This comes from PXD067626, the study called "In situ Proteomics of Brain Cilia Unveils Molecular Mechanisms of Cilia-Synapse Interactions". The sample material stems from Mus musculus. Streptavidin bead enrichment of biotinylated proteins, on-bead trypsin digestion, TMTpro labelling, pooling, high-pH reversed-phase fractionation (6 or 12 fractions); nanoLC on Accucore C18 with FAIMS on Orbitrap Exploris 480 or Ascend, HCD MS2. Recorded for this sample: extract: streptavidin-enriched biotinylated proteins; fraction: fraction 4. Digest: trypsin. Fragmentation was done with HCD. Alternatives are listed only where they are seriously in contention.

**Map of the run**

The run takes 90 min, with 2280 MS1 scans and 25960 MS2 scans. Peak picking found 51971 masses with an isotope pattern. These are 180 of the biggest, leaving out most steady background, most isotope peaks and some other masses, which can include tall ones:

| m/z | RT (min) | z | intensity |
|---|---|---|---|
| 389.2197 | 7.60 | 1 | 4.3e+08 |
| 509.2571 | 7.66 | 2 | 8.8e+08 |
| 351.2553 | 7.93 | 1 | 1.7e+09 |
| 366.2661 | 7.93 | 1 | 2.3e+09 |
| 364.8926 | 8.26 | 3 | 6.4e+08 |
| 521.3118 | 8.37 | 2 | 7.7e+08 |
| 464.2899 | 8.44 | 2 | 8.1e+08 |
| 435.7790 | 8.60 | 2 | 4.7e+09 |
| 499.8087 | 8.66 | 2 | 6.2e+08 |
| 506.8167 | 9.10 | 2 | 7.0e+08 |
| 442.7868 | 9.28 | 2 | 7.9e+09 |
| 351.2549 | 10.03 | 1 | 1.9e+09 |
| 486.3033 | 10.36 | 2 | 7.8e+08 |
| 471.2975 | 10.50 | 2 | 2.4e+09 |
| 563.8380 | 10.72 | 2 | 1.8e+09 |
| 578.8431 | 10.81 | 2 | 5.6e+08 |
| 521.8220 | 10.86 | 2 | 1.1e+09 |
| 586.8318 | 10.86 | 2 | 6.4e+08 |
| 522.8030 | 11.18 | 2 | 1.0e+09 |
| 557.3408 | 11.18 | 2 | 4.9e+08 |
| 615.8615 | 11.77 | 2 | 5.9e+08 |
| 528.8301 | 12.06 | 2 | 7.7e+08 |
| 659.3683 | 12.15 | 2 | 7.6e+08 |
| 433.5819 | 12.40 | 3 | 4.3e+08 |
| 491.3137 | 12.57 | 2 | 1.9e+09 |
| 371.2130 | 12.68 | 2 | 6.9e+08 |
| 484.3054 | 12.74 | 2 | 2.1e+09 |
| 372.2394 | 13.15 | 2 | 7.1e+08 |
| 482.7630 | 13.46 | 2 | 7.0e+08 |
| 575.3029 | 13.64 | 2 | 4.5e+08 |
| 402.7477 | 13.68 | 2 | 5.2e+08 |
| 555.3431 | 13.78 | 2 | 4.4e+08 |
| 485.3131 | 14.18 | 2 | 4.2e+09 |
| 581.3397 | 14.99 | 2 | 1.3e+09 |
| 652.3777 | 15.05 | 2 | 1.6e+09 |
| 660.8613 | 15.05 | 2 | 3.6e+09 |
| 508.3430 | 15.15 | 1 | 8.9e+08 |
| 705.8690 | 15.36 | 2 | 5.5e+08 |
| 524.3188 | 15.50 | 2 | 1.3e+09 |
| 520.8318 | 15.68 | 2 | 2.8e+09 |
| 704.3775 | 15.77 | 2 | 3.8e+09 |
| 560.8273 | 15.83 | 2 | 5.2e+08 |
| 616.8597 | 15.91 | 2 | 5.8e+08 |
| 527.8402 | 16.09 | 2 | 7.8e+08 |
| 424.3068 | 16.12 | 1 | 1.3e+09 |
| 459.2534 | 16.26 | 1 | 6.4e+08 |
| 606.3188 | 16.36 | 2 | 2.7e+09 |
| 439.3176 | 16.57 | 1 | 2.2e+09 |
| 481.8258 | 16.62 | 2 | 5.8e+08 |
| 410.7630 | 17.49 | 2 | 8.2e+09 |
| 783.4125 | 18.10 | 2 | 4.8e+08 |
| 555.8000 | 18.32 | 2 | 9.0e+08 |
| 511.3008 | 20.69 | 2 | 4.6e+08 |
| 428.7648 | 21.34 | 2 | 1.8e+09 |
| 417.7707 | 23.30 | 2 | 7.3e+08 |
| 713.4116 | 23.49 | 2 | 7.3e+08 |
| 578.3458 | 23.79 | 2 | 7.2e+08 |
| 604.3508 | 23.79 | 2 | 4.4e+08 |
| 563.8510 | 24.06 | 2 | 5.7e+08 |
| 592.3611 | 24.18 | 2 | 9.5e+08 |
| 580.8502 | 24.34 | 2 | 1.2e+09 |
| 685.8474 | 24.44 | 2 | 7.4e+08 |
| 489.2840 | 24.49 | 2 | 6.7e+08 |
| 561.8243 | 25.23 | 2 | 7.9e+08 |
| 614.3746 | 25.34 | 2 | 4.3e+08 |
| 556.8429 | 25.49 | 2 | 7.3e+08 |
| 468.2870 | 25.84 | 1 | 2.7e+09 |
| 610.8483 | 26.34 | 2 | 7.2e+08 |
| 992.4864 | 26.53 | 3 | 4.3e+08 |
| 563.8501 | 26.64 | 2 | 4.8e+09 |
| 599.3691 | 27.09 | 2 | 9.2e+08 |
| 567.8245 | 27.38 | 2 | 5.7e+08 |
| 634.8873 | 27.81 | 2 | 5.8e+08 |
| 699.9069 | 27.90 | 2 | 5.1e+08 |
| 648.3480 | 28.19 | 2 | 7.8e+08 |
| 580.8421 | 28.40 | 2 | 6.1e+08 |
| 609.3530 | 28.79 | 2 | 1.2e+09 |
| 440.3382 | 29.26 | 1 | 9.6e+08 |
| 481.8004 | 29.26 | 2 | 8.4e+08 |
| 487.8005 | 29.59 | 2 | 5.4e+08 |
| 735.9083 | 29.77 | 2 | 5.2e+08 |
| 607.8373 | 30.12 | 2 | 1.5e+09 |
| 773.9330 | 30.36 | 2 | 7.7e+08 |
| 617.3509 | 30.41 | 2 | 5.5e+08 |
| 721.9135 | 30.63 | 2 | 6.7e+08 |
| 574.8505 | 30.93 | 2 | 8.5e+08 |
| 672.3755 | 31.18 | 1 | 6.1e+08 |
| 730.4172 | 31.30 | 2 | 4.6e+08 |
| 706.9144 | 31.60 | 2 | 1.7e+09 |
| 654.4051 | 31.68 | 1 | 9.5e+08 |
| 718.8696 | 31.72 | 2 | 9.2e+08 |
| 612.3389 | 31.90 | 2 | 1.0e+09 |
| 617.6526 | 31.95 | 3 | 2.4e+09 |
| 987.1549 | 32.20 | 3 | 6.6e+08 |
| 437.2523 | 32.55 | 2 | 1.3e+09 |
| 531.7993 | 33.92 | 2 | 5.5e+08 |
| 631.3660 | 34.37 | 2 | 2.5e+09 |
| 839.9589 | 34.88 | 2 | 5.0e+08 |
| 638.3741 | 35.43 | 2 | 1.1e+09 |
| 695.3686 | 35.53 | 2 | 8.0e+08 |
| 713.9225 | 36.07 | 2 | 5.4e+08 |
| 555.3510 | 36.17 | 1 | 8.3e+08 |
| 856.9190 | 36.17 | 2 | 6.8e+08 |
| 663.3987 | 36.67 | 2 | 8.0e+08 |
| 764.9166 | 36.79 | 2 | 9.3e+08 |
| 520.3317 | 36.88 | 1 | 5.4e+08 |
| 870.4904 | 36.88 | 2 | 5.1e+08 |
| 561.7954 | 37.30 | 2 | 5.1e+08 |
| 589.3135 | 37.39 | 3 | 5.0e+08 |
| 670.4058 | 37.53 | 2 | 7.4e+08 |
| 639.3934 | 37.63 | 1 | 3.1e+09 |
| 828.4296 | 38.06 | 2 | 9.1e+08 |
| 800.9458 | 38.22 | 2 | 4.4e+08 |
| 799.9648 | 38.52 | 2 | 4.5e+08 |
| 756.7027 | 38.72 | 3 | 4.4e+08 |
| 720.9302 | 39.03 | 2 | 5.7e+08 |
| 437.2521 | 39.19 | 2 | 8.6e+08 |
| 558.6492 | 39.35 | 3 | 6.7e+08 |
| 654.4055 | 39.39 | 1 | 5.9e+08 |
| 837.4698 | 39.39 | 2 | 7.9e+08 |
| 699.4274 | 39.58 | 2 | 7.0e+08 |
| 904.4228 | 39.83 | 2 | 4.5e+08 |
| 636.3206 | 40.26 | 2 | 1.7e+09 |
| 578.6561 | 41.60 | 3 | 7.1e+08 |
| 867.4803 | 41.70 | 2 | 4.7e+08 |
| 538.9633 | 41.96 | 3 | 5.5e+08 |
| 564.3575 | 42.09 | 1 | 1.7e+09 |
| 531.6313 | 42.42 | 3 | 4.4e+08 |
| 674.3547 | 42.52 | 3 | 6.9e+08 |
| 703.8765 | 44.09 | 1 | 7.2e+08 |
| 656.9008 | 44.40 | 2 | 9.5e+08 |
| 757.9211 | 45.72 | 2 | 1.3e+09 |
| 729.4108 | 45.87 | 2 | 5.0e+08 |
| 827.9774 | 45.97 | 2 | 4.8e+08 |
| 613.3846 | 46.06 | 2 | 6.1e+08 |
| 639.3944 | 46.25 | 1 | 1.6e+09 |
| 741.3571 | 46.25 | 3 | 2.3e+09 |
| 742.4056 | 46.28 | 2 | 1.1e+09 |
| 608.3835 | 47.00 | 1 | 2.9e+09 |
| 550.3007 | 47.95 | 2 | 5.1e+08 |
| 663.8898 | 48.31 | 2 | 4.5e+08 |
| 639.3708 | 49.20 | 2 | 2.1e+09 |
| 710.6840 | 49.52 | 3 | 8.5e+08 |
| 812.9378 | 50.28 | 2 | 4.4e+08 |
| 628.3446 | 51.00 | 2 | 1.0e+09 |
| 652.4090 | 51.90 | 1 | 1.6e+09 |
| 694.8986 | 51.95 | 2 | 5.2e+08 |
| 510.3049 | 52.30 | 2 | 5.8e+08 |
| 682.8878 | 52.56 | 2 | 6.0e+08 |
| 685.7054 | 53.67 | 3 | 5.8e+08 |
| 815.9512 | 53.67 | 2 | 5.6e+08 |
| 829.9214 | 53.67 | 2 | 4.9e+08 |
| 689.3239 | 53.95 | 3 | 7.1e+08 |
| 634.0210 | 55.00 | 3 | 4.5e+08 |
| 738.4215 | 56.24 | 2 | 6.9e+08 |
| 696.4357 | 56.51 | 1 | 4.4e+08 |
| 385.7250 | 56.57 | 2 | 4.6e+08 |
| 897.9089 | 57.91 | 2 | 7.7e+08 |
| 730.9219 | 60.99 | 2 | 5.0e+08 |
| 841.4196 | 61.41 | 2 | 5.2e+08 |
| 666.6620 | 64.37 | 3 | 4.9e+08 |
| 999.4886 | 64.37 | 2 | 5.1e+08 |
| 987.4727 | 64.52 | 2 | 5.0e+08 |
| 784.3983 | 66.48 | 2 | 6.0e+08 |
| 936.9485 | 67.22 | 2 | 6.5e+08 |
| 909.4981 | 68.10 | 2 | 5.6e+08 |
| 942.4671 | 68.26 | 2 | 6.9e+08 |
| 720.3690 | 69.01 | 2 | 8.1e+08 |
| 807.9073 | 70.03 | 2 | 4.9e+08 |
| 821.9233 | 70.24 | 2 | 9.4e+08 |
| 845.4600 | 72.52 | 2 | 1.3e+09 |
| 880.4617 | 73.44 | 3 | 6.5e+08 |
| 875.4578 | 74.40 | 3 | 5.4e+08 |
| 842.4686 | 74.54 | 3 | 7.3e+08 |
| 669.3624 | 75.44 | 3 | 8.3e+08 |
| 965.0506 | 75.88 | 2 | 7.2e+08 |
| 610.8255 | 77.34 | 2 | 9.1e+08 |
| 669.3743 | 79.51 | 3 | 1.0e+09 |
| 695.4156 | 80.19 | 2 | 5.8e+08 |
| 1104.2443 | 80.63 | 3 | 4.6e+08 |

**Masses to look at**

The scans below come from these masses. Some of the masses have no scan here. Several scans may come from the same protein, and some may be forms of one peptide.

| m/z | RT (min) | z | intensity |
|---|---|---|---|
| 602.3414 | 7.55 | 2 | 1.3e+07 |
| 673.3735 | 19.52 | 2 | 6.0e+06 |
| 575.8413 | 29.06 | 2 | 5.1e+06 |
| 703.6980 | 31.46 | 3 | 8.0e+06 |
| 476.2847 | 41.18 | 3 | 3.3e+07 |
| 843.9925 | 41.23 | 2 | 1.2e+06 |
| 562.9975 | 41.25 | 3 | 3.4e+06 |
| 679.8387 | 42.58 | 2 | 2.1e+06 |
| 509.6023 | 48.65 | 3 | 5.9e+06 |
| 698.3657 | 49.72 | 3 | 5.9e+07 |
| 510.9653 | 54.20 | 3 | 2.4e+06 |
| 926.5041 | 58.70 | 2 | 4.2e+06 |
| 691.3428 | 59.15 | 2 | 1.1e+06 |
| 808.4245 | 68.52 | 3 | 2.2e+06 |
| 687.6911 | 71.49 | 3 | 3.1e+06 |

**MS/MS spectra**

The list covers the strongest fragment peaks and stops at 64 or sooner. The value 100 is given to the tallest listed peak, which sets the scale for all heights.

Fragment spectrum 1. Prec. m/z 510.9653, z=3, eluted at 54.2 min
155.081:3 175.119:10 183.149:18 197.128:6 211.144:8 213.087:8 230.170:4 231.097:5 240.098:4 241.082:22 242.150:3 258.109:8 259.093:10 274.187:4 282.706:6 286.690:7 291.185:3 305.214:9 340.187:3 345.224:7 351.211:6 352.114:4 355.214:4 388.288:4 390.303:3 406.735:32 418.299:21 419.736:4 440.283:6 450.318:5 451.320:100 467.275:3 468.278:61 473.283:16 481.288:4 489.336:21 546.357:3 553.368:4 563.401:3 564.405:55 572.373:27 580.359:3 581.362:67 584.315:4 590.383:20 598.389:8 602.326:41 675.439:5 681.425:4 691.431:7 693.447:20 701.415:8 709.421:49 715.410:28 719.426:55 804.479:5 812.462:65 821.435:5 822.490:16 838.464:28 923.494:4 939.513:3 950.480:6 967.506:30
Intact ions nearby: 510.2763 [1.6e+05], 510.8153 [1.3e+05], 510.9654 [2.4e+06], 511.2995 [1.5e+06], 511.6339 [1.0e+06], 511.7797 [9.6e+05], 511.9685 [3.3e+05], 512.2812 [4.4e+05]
Peak annotations: 175.12 y1 +R; 274.19 y2 +V; 345.22 y3 +A; 473.28 y4 +Q; 602.33 y5 +E; 715.41 y6 +L; 812.46 y7 +P; 406.74 y7²⁺; 418.30 b1 +(+304.21)-L; 489.34 b2 +A; 590.38 b3 +T; 719.43 b4 +E; 584.32 y5-H2O; 923.49 y8-H2O; 572.37 b3-H2O; 701.42 b4-H2O; 390.30 a1; 691.43 a4; 340.19 internal EPL; 305.21 whole tag
Proposed peptide: (+304.21)-LATEPLEQAVR, very strong
Protein: Cysteine--tRNA ligase, cytoplasmic (Cars1, Q9ER72)

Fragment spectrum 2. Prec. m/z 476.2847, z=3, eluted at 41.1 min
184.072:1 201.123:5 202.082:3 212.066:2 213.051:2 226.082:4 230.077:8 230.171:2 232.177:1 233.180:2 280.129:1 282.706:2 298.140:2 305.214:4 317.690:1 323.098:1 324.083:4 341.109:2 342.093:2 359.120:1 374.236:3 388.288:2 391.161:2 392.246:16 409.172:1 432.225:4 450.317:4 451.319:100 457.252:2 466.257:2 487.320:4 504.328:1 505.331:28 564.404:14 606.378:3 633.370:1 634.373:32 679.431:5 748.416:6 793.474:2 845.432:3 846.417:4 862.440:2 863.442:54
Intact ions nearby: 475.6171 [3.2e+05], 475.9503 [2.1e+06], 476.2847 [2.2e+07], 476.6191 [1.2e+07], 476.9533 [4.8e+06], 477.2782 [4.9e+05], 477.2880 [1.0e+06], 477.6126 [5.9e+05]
Peak annotations: 451.32 y1 +K(+304.21); 564.40 y2 +L; 282.71 y2²⁺; 679.43 y3 +D; 793.47 y4 +N; 505.33 b2 +(+304.21)-VT; 634.37 b3 +E; 748.42 b4 +N; 863.44 b5 +D; 487.32 b2-H2O; 845.43 b5-H2O; 846.42 b5-NH3; 606.38 a3; 202.08 internal ND-CO; 230.08 internal ND; 341.11 internal END-H2O; 359.12 internal END; 305.21 whole tag
Proposed peptide: (+304.21)-VTENDLK(+304.21), strong
Protein: Predicted gene 5591 (Gm5591, Q8CDK1)

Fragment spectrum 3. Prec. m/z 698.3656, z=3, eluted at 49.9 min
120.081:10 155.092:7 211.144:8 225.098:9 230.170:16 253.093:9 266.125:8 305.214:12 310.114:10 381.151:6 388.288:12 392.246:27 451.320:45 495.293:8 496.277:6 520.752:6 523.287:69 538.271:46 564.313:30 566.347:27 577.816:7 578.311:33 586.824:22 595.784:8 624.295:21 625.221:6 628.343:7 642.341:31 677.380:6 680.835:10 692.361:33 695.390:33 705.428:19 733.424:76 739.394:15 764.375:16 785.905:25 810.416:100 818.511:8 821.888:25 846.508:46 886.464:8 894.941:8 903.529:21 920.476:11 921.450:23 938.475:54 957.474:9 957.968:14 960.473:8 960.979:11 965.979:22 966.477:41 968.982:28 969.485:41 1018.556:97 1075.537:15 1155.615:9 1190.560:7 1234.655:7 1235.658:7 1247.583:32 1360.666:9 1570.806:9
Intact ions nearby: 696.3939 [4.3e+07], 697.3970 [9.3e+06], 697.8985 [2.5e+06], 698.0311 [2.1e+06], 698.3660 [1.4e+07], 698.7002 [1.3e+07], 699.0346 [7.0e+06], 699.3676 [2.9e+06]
Peak annotations: 451.32 y1 +K(+304.21); 566.35 y2 +D; 695.39 y3 +E; 810.42 y4 +D; 938.48 y5 +Q; 1075.54 y6 +H; 538.27 y6²⁺; 1190.56 y7 +D; 595.78 y7²⁺; 1247.58 y8 +G; 624.30 y8²⁺; 1360.67 y9 +I; 680.84 y9²⁺; 1570.81 y11 +PL; 785.91 y11²⁺; 392.25 b1 +(+304.21)-S; 523.29 b2 +M; 733.42 b4 +PL; 846.51 b5 +I; 903.53 b6 +G; 1018.56 b7 +D; 1155.62 b8 +H; 578.31 b8²⁺; 642.34 b9²⁺ +Q; 764.38 b11²⁺ +DE; 821.89 b12²⁺ +D; 677.38 y3-H2O; 921.45 y5-NH3; 495.29 a2; 705.43 a4; 818.51 a5; 692.36 p-H2O³⁺; 211.14 internal PL; 225.10 internal DH-CO; 253.09 internal DH; 266.13 internal HQ; 310.11 internal GDH; 381.15 internal DHQ; 496.28 internal PLIGD; 305.21 whole tag
Proposed peptide: (+304.21)-SMPLIGDHQDEDK(+304.21), very strong
Protein: Synapsin-1 (Syn1, O88935)

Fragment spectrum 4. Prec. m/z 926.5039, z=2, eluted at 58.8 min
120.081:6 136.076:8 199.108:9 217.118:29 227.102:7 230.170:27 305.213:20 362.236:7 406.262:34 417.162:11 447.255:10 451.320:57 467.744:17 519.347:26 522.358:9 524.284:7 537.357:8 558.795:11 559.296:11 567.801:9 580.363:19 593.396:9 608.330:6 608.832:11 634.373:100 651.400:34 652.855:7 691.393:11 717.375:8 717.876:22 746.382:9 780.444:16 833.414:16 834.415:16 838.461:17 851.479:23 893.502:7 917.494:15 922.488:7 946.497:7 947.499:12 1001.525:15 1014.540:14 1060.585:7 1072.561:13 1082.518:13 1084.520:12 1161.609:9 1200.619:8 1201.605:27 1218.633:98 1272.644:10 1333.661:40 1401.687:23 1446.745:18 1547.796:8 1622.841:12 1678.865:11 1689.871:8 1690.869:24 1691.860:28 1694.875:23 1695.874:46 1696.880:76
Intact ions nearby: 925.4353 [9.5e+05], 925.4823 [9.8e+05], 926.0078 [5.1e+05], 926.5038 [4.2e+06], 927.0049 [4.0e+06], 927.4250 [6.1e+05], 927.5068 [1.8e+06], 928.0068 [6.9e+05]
Peak annotations: 451.32 y1 +K(+304.21); 580.36 y2 +E; 651.40 y3 +A; 780.44 y4 +E; 851.48 y5 +A; 1014.54 y6 +Y; 1161.61 y7 +F; 1218.63 y8 +G; 1333.66 y9 +N(+0.98); 1446.75 y10 +L; 406.26 b1 +(+304.21)-T; 519.35 b2 +L; 634.37 b3 +N(+0.98); 691.39 b4 +G; 838.46 b5 +F; 1001.53 b6 +Y; 1072.56 b7 +A; 1201.61 b8 +E; 1272.64 b9 +A; 1401.69 b10 +E; 1200.62 y8-H2O; 917.49 p-H2O²⁺; 120.08 imm F; 136.08 imm Y; 305.21 whole tag
Proposed peptide: (+304.21)-TLN(+0.98)GFYAEAEK(+304.21), very strong
Protein: Golgin subfamily A member 7B (GOLGA7B, Q9D428)

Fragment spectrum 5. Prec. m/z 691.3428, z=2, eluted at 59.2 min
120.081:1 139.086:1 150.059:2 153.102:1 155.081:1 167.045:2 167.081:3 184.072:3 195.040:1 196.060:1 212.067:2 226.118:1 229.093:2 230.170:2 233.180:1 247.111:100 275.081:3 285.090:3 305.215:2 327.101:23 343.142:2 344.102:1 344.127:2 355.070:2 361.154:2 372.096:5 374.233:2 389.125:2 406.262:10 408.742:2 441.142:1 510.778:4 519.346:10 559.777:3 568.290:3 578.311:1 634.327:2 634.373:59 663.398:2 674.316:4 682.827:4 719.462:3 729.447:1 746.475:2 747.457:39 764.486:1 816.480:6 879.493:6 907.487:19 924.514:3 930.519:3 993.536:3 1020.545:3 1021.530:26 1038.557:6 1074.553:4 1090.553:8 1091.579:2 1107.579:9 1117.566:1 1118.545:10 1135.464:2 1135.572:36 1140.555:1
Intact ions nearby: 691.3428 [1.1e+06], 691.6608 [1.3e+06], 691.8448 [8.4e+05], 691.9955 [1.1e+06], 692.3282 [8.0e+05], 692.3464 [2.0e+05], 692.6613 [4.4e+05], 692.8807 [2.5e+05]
Peak annotations: 150.06 y1 +M; 247.11 y2 +P; 361.15 y3 +N; 406.26 b1 +(+304.21)-T; 519.35 b2 +I; 634.37 b3 +D; 747.46 b4 +L; 907.49 b5 +C(+57.02); 1021.53 b6 +N; 1135.57 b7 +N; 343.14 y3-H2O; 344.13 y3-NH3; 729.45 b4-H2O; 1117.57 b7-H2O; 1118.55 b7-NH3; 719.46 a4; 879.49 a5; 993.54 a6; 1107.58 a7; 682.83 p-NH3²⁺; 229.09 internal NN; 275.08 internal C(+57.02)N; 389.13 internal C(+57.02)NN; 305.22 whole tag
Proposed peptide: (+304.21)-TIDLC(+57.02)NNPM, very strong
Protein: UDP-glucose:glycoprotein glucosyltransferase 1 (Uggt1, Q6P5E4)

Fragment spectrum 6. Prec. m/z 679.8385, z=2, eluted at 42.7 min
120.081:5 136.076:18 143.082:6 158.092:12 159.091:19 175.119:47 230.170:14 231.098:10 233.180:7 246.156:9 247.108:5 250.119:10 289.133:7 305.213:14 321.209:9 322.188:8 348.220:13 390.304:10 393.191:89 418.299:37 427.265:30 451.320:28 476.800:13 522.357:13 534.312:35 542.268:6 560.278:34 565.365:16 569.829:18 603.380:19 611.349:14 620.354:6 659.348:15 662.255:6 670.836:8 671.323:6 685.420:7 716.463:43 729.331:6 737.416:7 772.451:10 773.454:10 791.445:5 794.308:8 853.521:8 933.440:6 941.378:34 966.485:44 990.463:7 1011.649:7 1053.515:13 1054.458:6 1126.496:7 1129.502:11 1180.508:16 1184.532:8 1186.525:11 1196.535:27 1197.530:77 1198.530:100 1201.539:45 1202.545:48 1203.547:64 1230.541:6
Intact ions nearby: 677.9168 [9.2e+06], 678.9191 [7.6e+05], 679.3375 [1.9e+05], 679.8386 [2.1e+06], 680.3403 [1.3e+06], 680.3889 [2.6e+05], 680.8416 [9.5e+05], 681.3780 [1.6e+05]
Peak annotations: 175.12 y1 +R; 393.19 y3 +SM; 794.31 y7; 941.38 y8 +F; 418.30 b1 +(+304.21)-I; 565.37 b2 +F; 737.42 b4 +DG; 966.49 b6 +ND; 1053.52 b7 +S; 158.09 y1-NH3; 289.13 y2-NH3; 662.26 y6-NH3; 390.30 a1; 670.84 p-H2O²⁺; 671.32 p-NH3²⁺; 120.08 imm F; 305.21 whole tag
Proposed peptide: (+304.21)-IFDGNDSMR, very strong
Protein: Diacylglycerol kinase theta (Dgkq, Q6P5E8)

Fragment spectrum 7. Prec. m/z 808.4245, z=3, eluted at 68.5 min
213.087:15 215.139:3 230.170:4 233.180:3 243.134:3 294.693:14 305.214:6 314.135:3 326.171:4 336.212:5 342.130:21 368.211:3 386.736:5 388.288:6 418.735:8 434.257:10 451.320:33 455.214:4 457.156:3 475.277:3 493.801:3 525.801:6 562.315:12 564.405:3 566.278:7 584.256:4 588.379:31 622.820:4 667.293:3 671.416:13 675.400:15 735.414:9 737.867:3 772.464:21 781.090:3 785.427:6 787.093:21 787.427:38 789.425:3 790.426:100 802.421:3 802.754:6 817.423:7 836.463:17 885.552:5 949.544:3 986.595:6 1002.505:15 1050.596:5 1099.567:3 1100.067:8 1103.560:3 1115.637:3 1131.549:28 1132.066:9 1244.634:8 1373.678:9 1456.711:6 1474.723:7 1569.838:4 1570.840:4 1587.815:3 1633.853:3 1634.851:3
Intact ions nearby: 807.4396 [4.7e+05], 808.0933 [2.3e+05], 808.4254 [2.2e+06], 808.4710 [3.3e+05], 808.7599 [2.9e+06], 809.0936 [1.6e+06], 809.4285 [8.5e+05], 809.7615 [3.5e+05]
Peak annotations: 451.32 y1 +K(+304.21); 588.38 y2 +H; 294.69 y2²⁺; 735.41 y3 +M(+15.99); 368.21 y3²⁺; 836.46 y4 +T; 418.74 y4²⁺; 949.54 y5 +I; 475.28 y5²⁺; 1050.60 y6 +T; 525.80 y6²⁺; 1633.85 y11; 817.42 y11²⁺; 434.26 b1 +(+304.21)-E; 562.32 b2 +Q; 675.40 b3 +L; 790.43 b4 +D; 1002.51 b6 +PD; 1131.55 b7 +E; 1244.63 b8 +L; 1373.68 b9 +E; 1474.72 b10 +T; 1587.82 b11 +I; 671.42 y3-CH4SO; 336.21 y3-CH4SO²⁺; 772.46 y4-CH4SO; 386.74 y4-CH4SO²⁺; 885.55 y5-CH4SO; 986.60 y6-CH4SO; 493.80 y6-CH4SO²⁺; 1115.64 y7-CH4SO; 1569.84 y11-CH4SO; 785.43 y11-CH4SO²⁺; 1456.71 b10-H2O; 1103.56 a7; 787.09 p-CH4SO³⁺; 802.42 p-H2O³⁺; 802.75 p-NH3³⁺; 213.09 internal DP; 215.14 internal TI; 243.13 internal EL; 326.17 internal LDP; 342.13 internal PDE; 455.21 internal PDEL; 457.16 internal DPDE; 584.26 internal PDELE; 305.21 whole tag; 787.43 p-CH4SO³⁺ 13C; 1570.84 y11-CH4SO 13C; 1634.85 y11 13C
Proposed peptide: (+304.21)-EQLDPDELETITM(+15.99)HK(+304.21), very strong
Protein: UDP-glucose:glycoprotein glucosyltransferase 1 (Uggt1, Q6P5E4)

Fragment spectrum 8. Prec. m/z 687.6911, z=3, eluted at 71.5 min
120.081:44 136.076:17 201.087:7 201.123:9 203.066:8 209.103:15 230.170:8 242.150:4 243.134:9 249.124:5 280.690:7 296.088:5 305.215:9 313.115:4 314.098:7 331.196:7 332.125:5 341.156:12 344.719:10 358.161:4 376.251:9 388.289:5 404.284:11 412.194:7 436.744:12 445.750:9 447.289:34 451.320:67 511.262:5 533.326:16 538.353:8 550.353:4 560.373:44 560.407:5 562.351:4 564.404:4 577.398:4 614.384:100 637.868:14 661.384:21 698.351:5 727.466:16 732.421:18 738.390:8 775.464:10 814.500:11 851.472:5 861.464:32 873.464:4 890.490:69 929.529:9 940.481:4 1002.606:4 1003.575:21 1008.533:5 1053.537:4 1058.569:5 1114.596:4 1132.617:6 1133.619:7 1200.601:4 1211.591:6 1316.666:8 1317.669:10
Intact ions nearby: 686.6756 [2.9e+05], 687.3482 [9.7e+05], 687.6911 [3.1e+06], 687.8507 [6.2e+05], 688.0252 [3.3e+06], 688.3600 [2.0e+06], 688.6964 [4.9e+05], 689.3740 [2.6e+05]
Peak annotations: 341.16 y3 +HAN; 412.19 y4 +A; 511.26 y5 +V; 738.39 y7 +NL; 851.47 y8 +L; 1053.54 y10 +SD; 1200.60 y11 +F; 404.28 b1 +(+304.21)-V; 533.33 b2 +E; 661.38 b3 +Q; 732.42 b4 +A; 861.46 b5 +E; 1008.53 b6 +F; 120.08 imm F; 305.22 whole tag
Proposed peptide: (+304.21)-VEQAEFSDLNLVAHAN, very strong
Protein: Synapsin-1 (Syn1, O88935)

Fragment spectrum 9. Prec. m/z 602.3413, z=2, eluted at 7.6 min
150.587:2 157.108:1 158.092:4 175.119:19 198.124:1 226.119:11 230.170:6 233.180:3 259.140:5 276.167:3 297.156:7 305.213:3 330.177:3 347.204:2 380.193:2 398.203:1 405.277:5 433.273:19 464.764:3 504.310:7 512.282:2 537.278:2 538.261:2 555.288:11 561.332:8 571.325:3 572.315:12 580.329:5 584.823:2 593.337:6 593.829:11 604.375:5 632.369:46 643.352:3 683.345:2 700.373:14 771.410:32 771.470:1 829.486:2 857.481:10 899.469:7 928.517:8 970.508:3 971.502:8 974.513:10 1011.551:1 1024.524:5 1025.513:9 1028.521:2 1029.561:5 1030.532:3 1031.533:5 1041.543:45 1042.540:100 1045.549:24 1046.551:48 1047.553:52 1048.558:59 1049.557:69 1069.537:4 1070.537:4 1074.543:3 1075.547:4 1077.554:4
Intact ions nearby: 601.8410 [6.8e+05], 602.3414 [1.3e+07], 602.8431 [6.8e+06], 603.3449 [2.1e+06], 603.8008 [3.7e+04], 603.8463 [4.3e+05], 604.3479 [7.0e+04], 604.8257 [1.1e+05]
Peak annotations: 175.12 y1 +R; 276.17 y2 +T; 347.20 y3 +A; 572.32 y5 +PQ; 643.35 y6 +A; 700.37 y7 +G; 771.41 y8 +A; 433.27 b1 +(+304.21)-Q; 504.31 b2 +A; 561.33 b3 +G; 632.37 b4 +A; 857.48 b6 +PQ; 928.52 b7 +A; 1029.56 b8 +T; 157.11 y1-H2O; 158.09 y1-NH3; 259.14 y2-NH3; 330.18 y3-NH3; 555.29 y5-NH3; 683.35 y7-NH3; 1011.55 b8-H2O; 405.28 a1; 604.38 a4; 829.49 a6; 593.34 p-H2O²⁺; 593.83 p-NH3²⁺; 226.12 internal GAP; 297.16 internal APQ; 398.20 internal PQAT; 305.21 whole tag
Proposed peptide: (+304.21)-QAGAPQATR, very strong
Protein: Synapsin-1 (Syn1, O88935)

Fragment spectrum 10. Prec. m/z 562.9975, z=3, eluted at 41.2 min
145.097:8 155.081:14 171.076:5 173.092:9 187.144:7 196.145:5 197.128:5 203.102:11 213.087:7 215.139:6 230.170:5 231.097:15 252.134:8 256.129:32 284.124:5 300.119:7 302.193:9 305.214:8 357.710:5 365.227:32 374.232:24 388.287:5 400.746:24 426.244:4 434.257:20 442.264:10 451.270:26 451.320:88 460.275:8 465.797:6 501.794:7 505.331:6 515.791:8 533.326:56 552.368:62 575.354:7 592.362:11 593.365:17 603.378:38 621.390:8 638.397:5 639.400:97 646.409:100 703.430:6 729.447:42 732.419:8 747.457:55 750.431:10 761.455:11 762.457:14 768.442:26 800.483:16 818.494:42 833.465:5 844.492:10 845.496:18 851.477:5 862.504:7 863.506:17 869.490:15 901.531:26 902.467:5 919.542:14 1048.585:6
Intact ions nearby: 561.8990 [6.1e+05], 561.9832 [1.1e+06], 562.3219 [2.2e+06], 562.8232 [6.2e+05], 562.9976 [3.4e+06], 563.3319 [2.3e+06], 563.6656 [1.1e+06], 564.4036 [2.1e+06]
Peak annotations: 451.32 y1 +K(+304.21); 552.37 y2 +T; 639.40 y3 +S; 768.44 y4 +E; 869.49 y5 +T; 434.26 b1 +(+304.21)-E; 533.33 b2 +V; 646.41 b3 +L; 747.46 b4 +T; 818.49 b5 +A; 919.54 b6 +T; 1048.59 b7 +E; 621.39 y3-H2O; 750.43 y4-H2O; 851.48 y5-H2O; 426.24 y5-H2O²⁺; 729.45 b4-H2O; 800.48 b5-H2O; 901.53 b6-H2O; 505.33 a2; 145.10 internal TA-CO; 155.08 internal TA-H2O; 173.09 internal TA; 187.14 internal LT-CO; 197.13 internal LT-H2O; 203.10 internal TE-CO; 213.09 internal TE-H2O; 215.14 internal LT; 231.10 internal TE; 305.21 whole tag
Proposed peptide: (+304.21)-EVLTATESTK(+304.21), very strong
Protein: Diacylglycerol kinase theta (Dgkq, Q6P5E8)

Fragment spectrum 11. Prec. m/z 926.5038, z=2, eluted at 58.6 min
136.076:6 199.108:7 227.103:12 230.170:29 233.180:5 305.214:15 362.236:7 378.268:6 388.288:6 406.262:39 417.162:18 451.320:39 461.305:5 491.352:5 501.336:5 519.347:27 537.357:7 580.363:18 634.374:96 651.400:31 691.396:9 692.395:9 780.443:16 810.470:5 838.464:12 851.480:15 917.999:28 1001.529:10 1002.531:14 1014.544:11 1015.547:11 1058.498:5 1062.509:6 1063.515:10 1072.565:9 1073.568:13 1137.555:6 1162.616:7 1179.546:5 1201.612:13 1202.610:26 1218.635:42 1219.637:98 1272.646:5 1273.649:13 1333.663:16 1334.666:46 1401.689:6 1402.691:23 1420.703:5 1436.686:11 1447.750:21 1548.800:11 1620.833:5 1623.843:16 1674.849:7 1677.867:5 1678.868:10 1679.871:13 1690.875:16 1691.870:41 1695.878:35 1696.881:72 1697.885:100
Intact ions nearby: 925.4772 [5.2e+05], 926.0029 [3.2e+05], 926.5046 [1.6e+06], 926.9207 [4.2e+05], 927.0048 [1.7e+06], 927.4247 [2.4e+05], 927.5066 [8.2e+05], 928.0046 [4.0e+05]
The same precursor as scan 4 and at about the same time. The peaks in common include that scan's y1, y2, y3, y4, y5, y6, y8 and y9.
Peak annotations: 451.32 y1 +K(+304.21); 580.36 y2 +E; 651.40 y3 +A; 780.44 y4 +E; 851.48 y5 +A; 1014.54 y6 +Y; 1218.64 y8 +GF; 1333.66 y9 +N(+0.98); 406.26 b1 +(+304.21)-T; 519.35 b2 +L; 634.37 b3 +N(+0.98); 691.40 b4 +G; 838.46 b5 +F; 1001.53 b6 +Y; 1072.57 b7 +A; 1201.61 b8 +E; 1272.65 b9 +A; 1401.69 b10 +E; 501.34 b2-H2O; 378.27 a1; 491.35 a2; 810.47 a5; 918.00 p-NH3²⁺; 136.08 imm Y; 305.21 whole tag; 1015.55 y6 13C
Proposed peptide: (+304.21)-TLN(+0.98)GFYAEAEK(+304.21), very strong
Protein: Golgin subfamily A member 7B (GOLGA7B, Q9D428)

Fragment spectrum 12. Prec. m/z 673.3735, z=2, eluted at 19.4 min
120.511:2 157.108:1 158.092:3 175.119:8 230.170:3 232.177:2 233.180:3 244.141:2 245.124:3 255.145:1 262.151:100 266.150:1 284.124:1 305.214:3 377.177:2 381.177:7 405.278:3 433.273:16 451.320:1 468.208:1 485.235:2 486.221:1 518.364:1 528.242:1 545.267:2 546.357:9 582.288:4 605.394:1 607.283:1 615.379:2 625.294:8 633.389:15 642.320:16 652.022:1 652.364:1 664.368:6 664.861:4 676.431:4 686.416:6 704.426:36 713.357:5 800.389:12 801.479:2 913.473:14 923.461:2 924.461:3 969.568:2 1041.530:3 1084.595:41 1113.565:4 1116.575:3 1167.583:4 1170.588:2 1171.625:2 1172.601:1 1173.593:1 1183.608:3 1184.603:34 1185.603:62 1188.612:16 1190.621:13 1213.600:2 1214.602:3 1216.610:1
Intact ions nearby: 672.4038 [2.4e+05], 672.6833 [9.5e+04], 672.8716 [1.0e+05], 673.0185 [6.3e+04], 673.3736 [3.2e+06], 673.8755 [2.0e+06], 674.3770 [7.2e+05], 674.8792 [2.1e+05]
Peak annotations: 175.12 y1 +R; 262.15 y2 +S; 377.18 y3 +D; 545.27 y5 +PA; 642.32 y6 +P; 713.36 y7 +A; 800.39 y8 +S; 913.47 y9 +L; 433.27 b1 +(+304.21)-Q; 546.36 b2 +L; 633.39 b3 +S; 704.43 b4 +A; 801.48 b5 +P; 969.57 b7 +PA; 1084.60 b8 +D; 1171.63 b9 +S; 157.11 y1-H2O; 158.09 y1-NH3; 244.14 y2-H2O; 245.12 y2-NH3; 528.24 y5-NH3; 625.29 y6-NH3; 615.38 b3-H2O; 686.42 b4-H2O; 405.28 a1; 518.36 a2; 605.39 a3; 676.43 a4; 664.37 p-H2O²⁺; 664.86 p-NH3²⁺; 266.15 internal APP; 284.12 internal PAD; 381.18 internal PPAD; 468.21 internal PPADS; 305.21 whole tag
Proposed peptide: (+304.21)-QLSAPPADSR, very strong
Protein: Cysteine--tRNA ligase, cytoplasmic (Cars1, Q9ER72)

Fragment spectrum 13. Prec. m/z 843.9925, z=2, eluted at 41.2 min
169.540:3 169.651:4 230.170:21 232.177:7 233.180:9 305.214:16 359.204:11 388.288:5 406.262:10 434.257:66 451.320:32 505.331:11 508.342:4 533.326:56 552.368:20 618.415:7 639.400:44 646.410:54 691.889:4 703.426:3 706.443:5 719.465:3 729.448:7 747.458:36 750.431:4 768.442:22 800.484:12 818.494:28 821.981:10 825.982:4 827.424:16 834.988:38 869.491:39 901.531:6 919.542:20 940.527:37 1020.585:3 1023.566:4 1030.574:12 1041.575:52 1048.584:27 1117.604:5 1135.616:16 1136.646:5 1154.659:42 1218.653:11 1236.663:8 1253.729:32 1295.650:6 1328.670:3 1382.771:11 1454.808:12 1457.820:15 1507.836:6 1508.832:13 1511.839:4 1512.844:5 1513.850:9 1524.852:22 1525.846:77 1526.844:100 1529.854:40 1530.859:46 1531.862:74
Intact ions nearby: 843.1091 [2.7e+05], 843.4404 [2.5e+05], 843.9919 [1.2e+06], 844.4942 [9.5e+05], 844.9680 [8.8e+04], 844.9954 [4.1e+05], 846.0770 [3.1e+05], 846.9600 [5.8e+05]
Same neutral mass as scan 10, at another charge and at about the same time. The peaks in common include scan 10's b5, b6, b7, y1, y2, y3, y4 and y5.
Peak annotations: 451.32 y1 +K(+304.21); 552.37 y2 +T; 639.40 y3 +S; 768.44 y4 +E; 869.49 y5 +T; 940.53 y6 +A; 1041.58 y7 +T; 1154.66 y8 +L; 1253.73 y9 +V; 434.26 b1 +(+304.21)-E; 533.33 b2 +V; 646.41 b3 +L; 747.46 b4 +T; 818.49 b5 +A; 919.54 b6 +T; 1048.58 b7 +E; 1135.62 b8 +S; 1236.66 b9 +T; 750.43 y4-H2O; 1023.57 y7-H2O; 1136.65 y8-H2O; 729.45 b4-H2O; 800.48 b5-H2O; 901.53 b6-H2O; 1030.57 b7-H2O; 1117.60 b8-H2O; 1218.65 b9-H2O; 406.26 a1; 505.33 a2; 618.42 a3; 719.47 a4; 1020.59 a7; 834.99 p-H2O²⁺; 305.21 whole tag
Proposed peptide: (+304.21)-EVLTATESTK(+304.21), very strong
Protein: Diacylglycerol kinase theta (Dgkq, Q6P5E8)

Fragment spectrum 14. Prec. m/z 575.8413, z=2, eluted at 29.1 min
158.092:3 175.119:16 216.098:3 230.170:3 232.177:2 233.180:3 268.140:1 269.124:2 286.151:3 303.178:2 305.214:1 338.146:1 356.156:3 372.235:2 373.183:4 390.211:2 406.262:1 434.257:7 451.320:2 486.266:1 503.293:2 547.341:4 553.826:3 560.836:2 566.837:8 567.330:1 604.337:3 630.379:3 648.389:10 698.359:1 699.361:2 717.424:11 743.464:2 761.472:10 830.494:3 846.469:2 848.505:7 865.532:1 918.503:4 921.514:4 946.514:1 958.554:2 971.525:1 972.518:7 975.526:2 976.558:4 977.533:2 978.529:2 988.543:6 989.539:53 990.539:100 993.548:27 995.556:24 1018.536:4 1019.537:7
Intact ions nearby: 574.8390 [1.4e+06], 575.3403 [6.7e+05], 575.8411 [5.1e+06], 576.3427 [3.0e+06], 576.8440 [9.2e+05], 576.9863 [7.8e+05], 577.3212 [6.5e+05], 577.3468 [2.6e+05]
Peak annotations: 175.12 y1 +R; 303.18 y2 +Q; 390.21 y3 +S; 503.29 y4 +L; 604.34 y5 +T; 717.42 y6 +L; 434.26 b1 +(+304.21)-E; 547.34 b2 +L; 648.39 b3 +T; 761.47 b4 +L; 848.51 b5 +S; 976.56 b6 +Q; 158.09 y1-NH3; 286.15 y2-NH3; 373.18 y3-NH3; 486.27 y4-NH3; 630.38 b3-H2O; 743.46 b4-H2O; 830.49 b5-H2O; 958.55 b6-H2O; 406.26 a1; 566.84 p-H2O²⁺; 567.33 p-NH3²⁺; 305.21 whole tag
Proposed peptide: (+304.21)-ELTLSQR, very strong
Protein: Disheveled-associated activator of morphogenesis 2 (Daam2, Q80U19)

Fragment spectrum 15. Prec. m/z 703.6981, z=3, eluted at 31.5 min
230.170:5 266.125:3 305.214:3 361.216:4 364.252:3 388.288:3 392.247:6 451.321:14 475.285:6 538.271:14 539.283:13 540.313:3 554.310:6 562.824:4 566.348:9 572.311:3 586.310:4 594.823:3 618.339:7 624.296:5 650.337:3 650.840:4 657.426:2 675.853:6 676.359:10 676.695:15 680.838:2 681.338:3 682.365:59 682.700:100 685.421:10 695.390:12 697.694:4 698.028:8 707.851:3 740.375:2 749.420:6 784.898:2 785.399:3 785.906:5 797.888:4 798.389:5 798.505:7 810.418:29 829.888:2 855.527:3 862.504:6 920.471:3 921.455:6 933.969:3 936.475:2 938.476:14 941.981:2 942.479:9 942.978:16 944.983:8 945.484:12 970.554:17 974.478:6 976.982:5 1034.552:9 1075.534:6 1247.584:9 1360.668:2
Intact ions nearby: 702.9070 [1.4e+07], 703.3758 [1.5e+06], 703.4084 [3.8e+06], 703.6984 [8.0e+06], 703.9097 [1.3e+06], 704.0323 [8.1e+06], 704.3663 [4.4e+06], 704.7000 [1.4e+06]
Compared with scan 3, the neutral mass is about 16.00 Da heavier. The peaks in common include that scan's y5, y6, y6²⁺, y8, y8²⁺, y9, y9²⁺ and y11²⁺. Shifted by that mass, divided by the ion's charge: that scan's b2 to 539.28, b4 to 749.42, b5 to 862.50, b7 to 1034.55, b8²⁺ to 586.31.
Peak annotations: 451.32 y1 +K(+304.21); 566.35 y2 +D; 695.39 y3 +E; 810.42 y4 +D; 938.48 y5 +Q; 1075.53 y6 +H; 538.27 y6²⁺; 1247.58 y8 +GD; 624.30 y8²⁺; 1360.67 y9 +I; 680.84 y9²⁺; 785.91 y11²⁺ +PL; 392.25 b1 +(+304.21)-S; 539.28 b2 +M(+15.99); 749.42 b4 +PL; 862.50 b5 +I; 1034.55 b7 +GD; 586.31 b8²⁺ +H; 650.34 b9²⁺ +Q; 707.85 b10²⁺ +D; 829.89 b12²⁺ +ED; 920.47 y5-H2O; 921.46 y5-NH3; 475.29 b2-CH4SO; 685.42 b4-CH4SO; 798.51 b5-CH4SO; 855.53 b6-CH4SO; 970.55 b7-CH4SO; 364.25 a1; 682.37 p-CH4SO³⁺; 697.69 p-H2O³⁺; 698.03 p-NH3³⁺; 305.21 whole tag; 650.84 b9²⁺ 13C; 681.34 y9²⁺ 13C; 682.70 p-CH4SO³⁺ 13C
Proposed peptide: (+304.21)-SM(+15.99)PLIGDHQDEDK(+304.21), very strong
Protein: Synapsin-1 (Syn1, O88935)

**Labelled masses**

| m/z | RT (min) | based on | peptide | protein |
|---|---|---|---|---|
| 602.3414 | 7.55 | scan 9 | (+304.21)-QAGAPQATR | Syn1 |
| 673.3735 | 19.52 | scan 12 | (+304.21)-QLSAPPADSR | Cars1 |
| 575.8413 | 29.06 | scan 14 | (+304.21)-ELTLSQR | Daam2 |
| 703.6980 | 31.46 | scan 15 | (+304.21)-SM(+15.99)PLIGDHQDEDK(+304.21) | Syn1 |
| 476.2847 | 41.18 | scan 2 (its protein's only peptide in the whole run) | (+304.21)-VTENDLK(+304.21) | Predicted gene 5591 (Q8CDK1) (rests on one peptide) |
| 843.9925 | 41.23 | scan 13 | (+304.21)-EVLTATESTK(+304.21) | Dgkq |
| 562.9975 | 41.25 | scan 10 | (+304.21)-EVLTATESTK(+304.21) | Dgkq |
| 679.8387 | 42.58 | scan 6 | (+304.21)-IFDGNDSMR | Dgkq |
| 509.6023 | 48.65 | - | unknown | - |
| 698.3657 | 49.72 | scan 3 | (+304.21)-SMPLIGDHQDEDK(+304.21) | Syn1 |
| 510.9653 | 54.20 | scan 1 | (+304.21)-LATEPLEQAVR | Cars1 |
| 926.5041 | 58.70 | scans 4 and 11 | (+304.21)-TLN(+0.98)GFYAEAEK(+304.21) | GOLGA7B |
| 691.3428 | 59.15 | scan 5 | (+304.21)-TIDLC(+57.02)NNPM | Uggt1 |
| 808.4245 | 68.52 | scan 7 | (+304.21)-EQLDPDELETITM(+15.99)HK(+304.21) | Uggt1 |
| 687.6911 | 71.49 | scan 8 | (+304.21)-VEQAEFSDLNLVAHAN | Syn1 |

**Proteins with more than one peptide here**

- Scans 1 and 12: 2 peptides of Cysteine--tRNA ligase, cytoplasmic (Cars1, Q9ER72). These scans cover residues 53-62 and 244-254 of its 831 residues.
- Scans 3, 8, 9 and 15: 3 peptides of Synapsin-1 (Syn1, O88935). These scans cover residues 143-158, 391-403 and 557-565 of its 706 residues.
- Scans 5 and 7: 2 peptides of UDP-glucose:glycoprotein glucosyltransferase 1 (Uggt1, Q6P5E4). These scans cover residues 644-658 and 1489-1497 of its 1551 residues.
- Scans 6, 10 and 13: 2 peptides of Diacylglycerol kinase theta (Dgkq, Q6P5E8). These scans cover residues 284-293 and 298-306 of its 934 residues.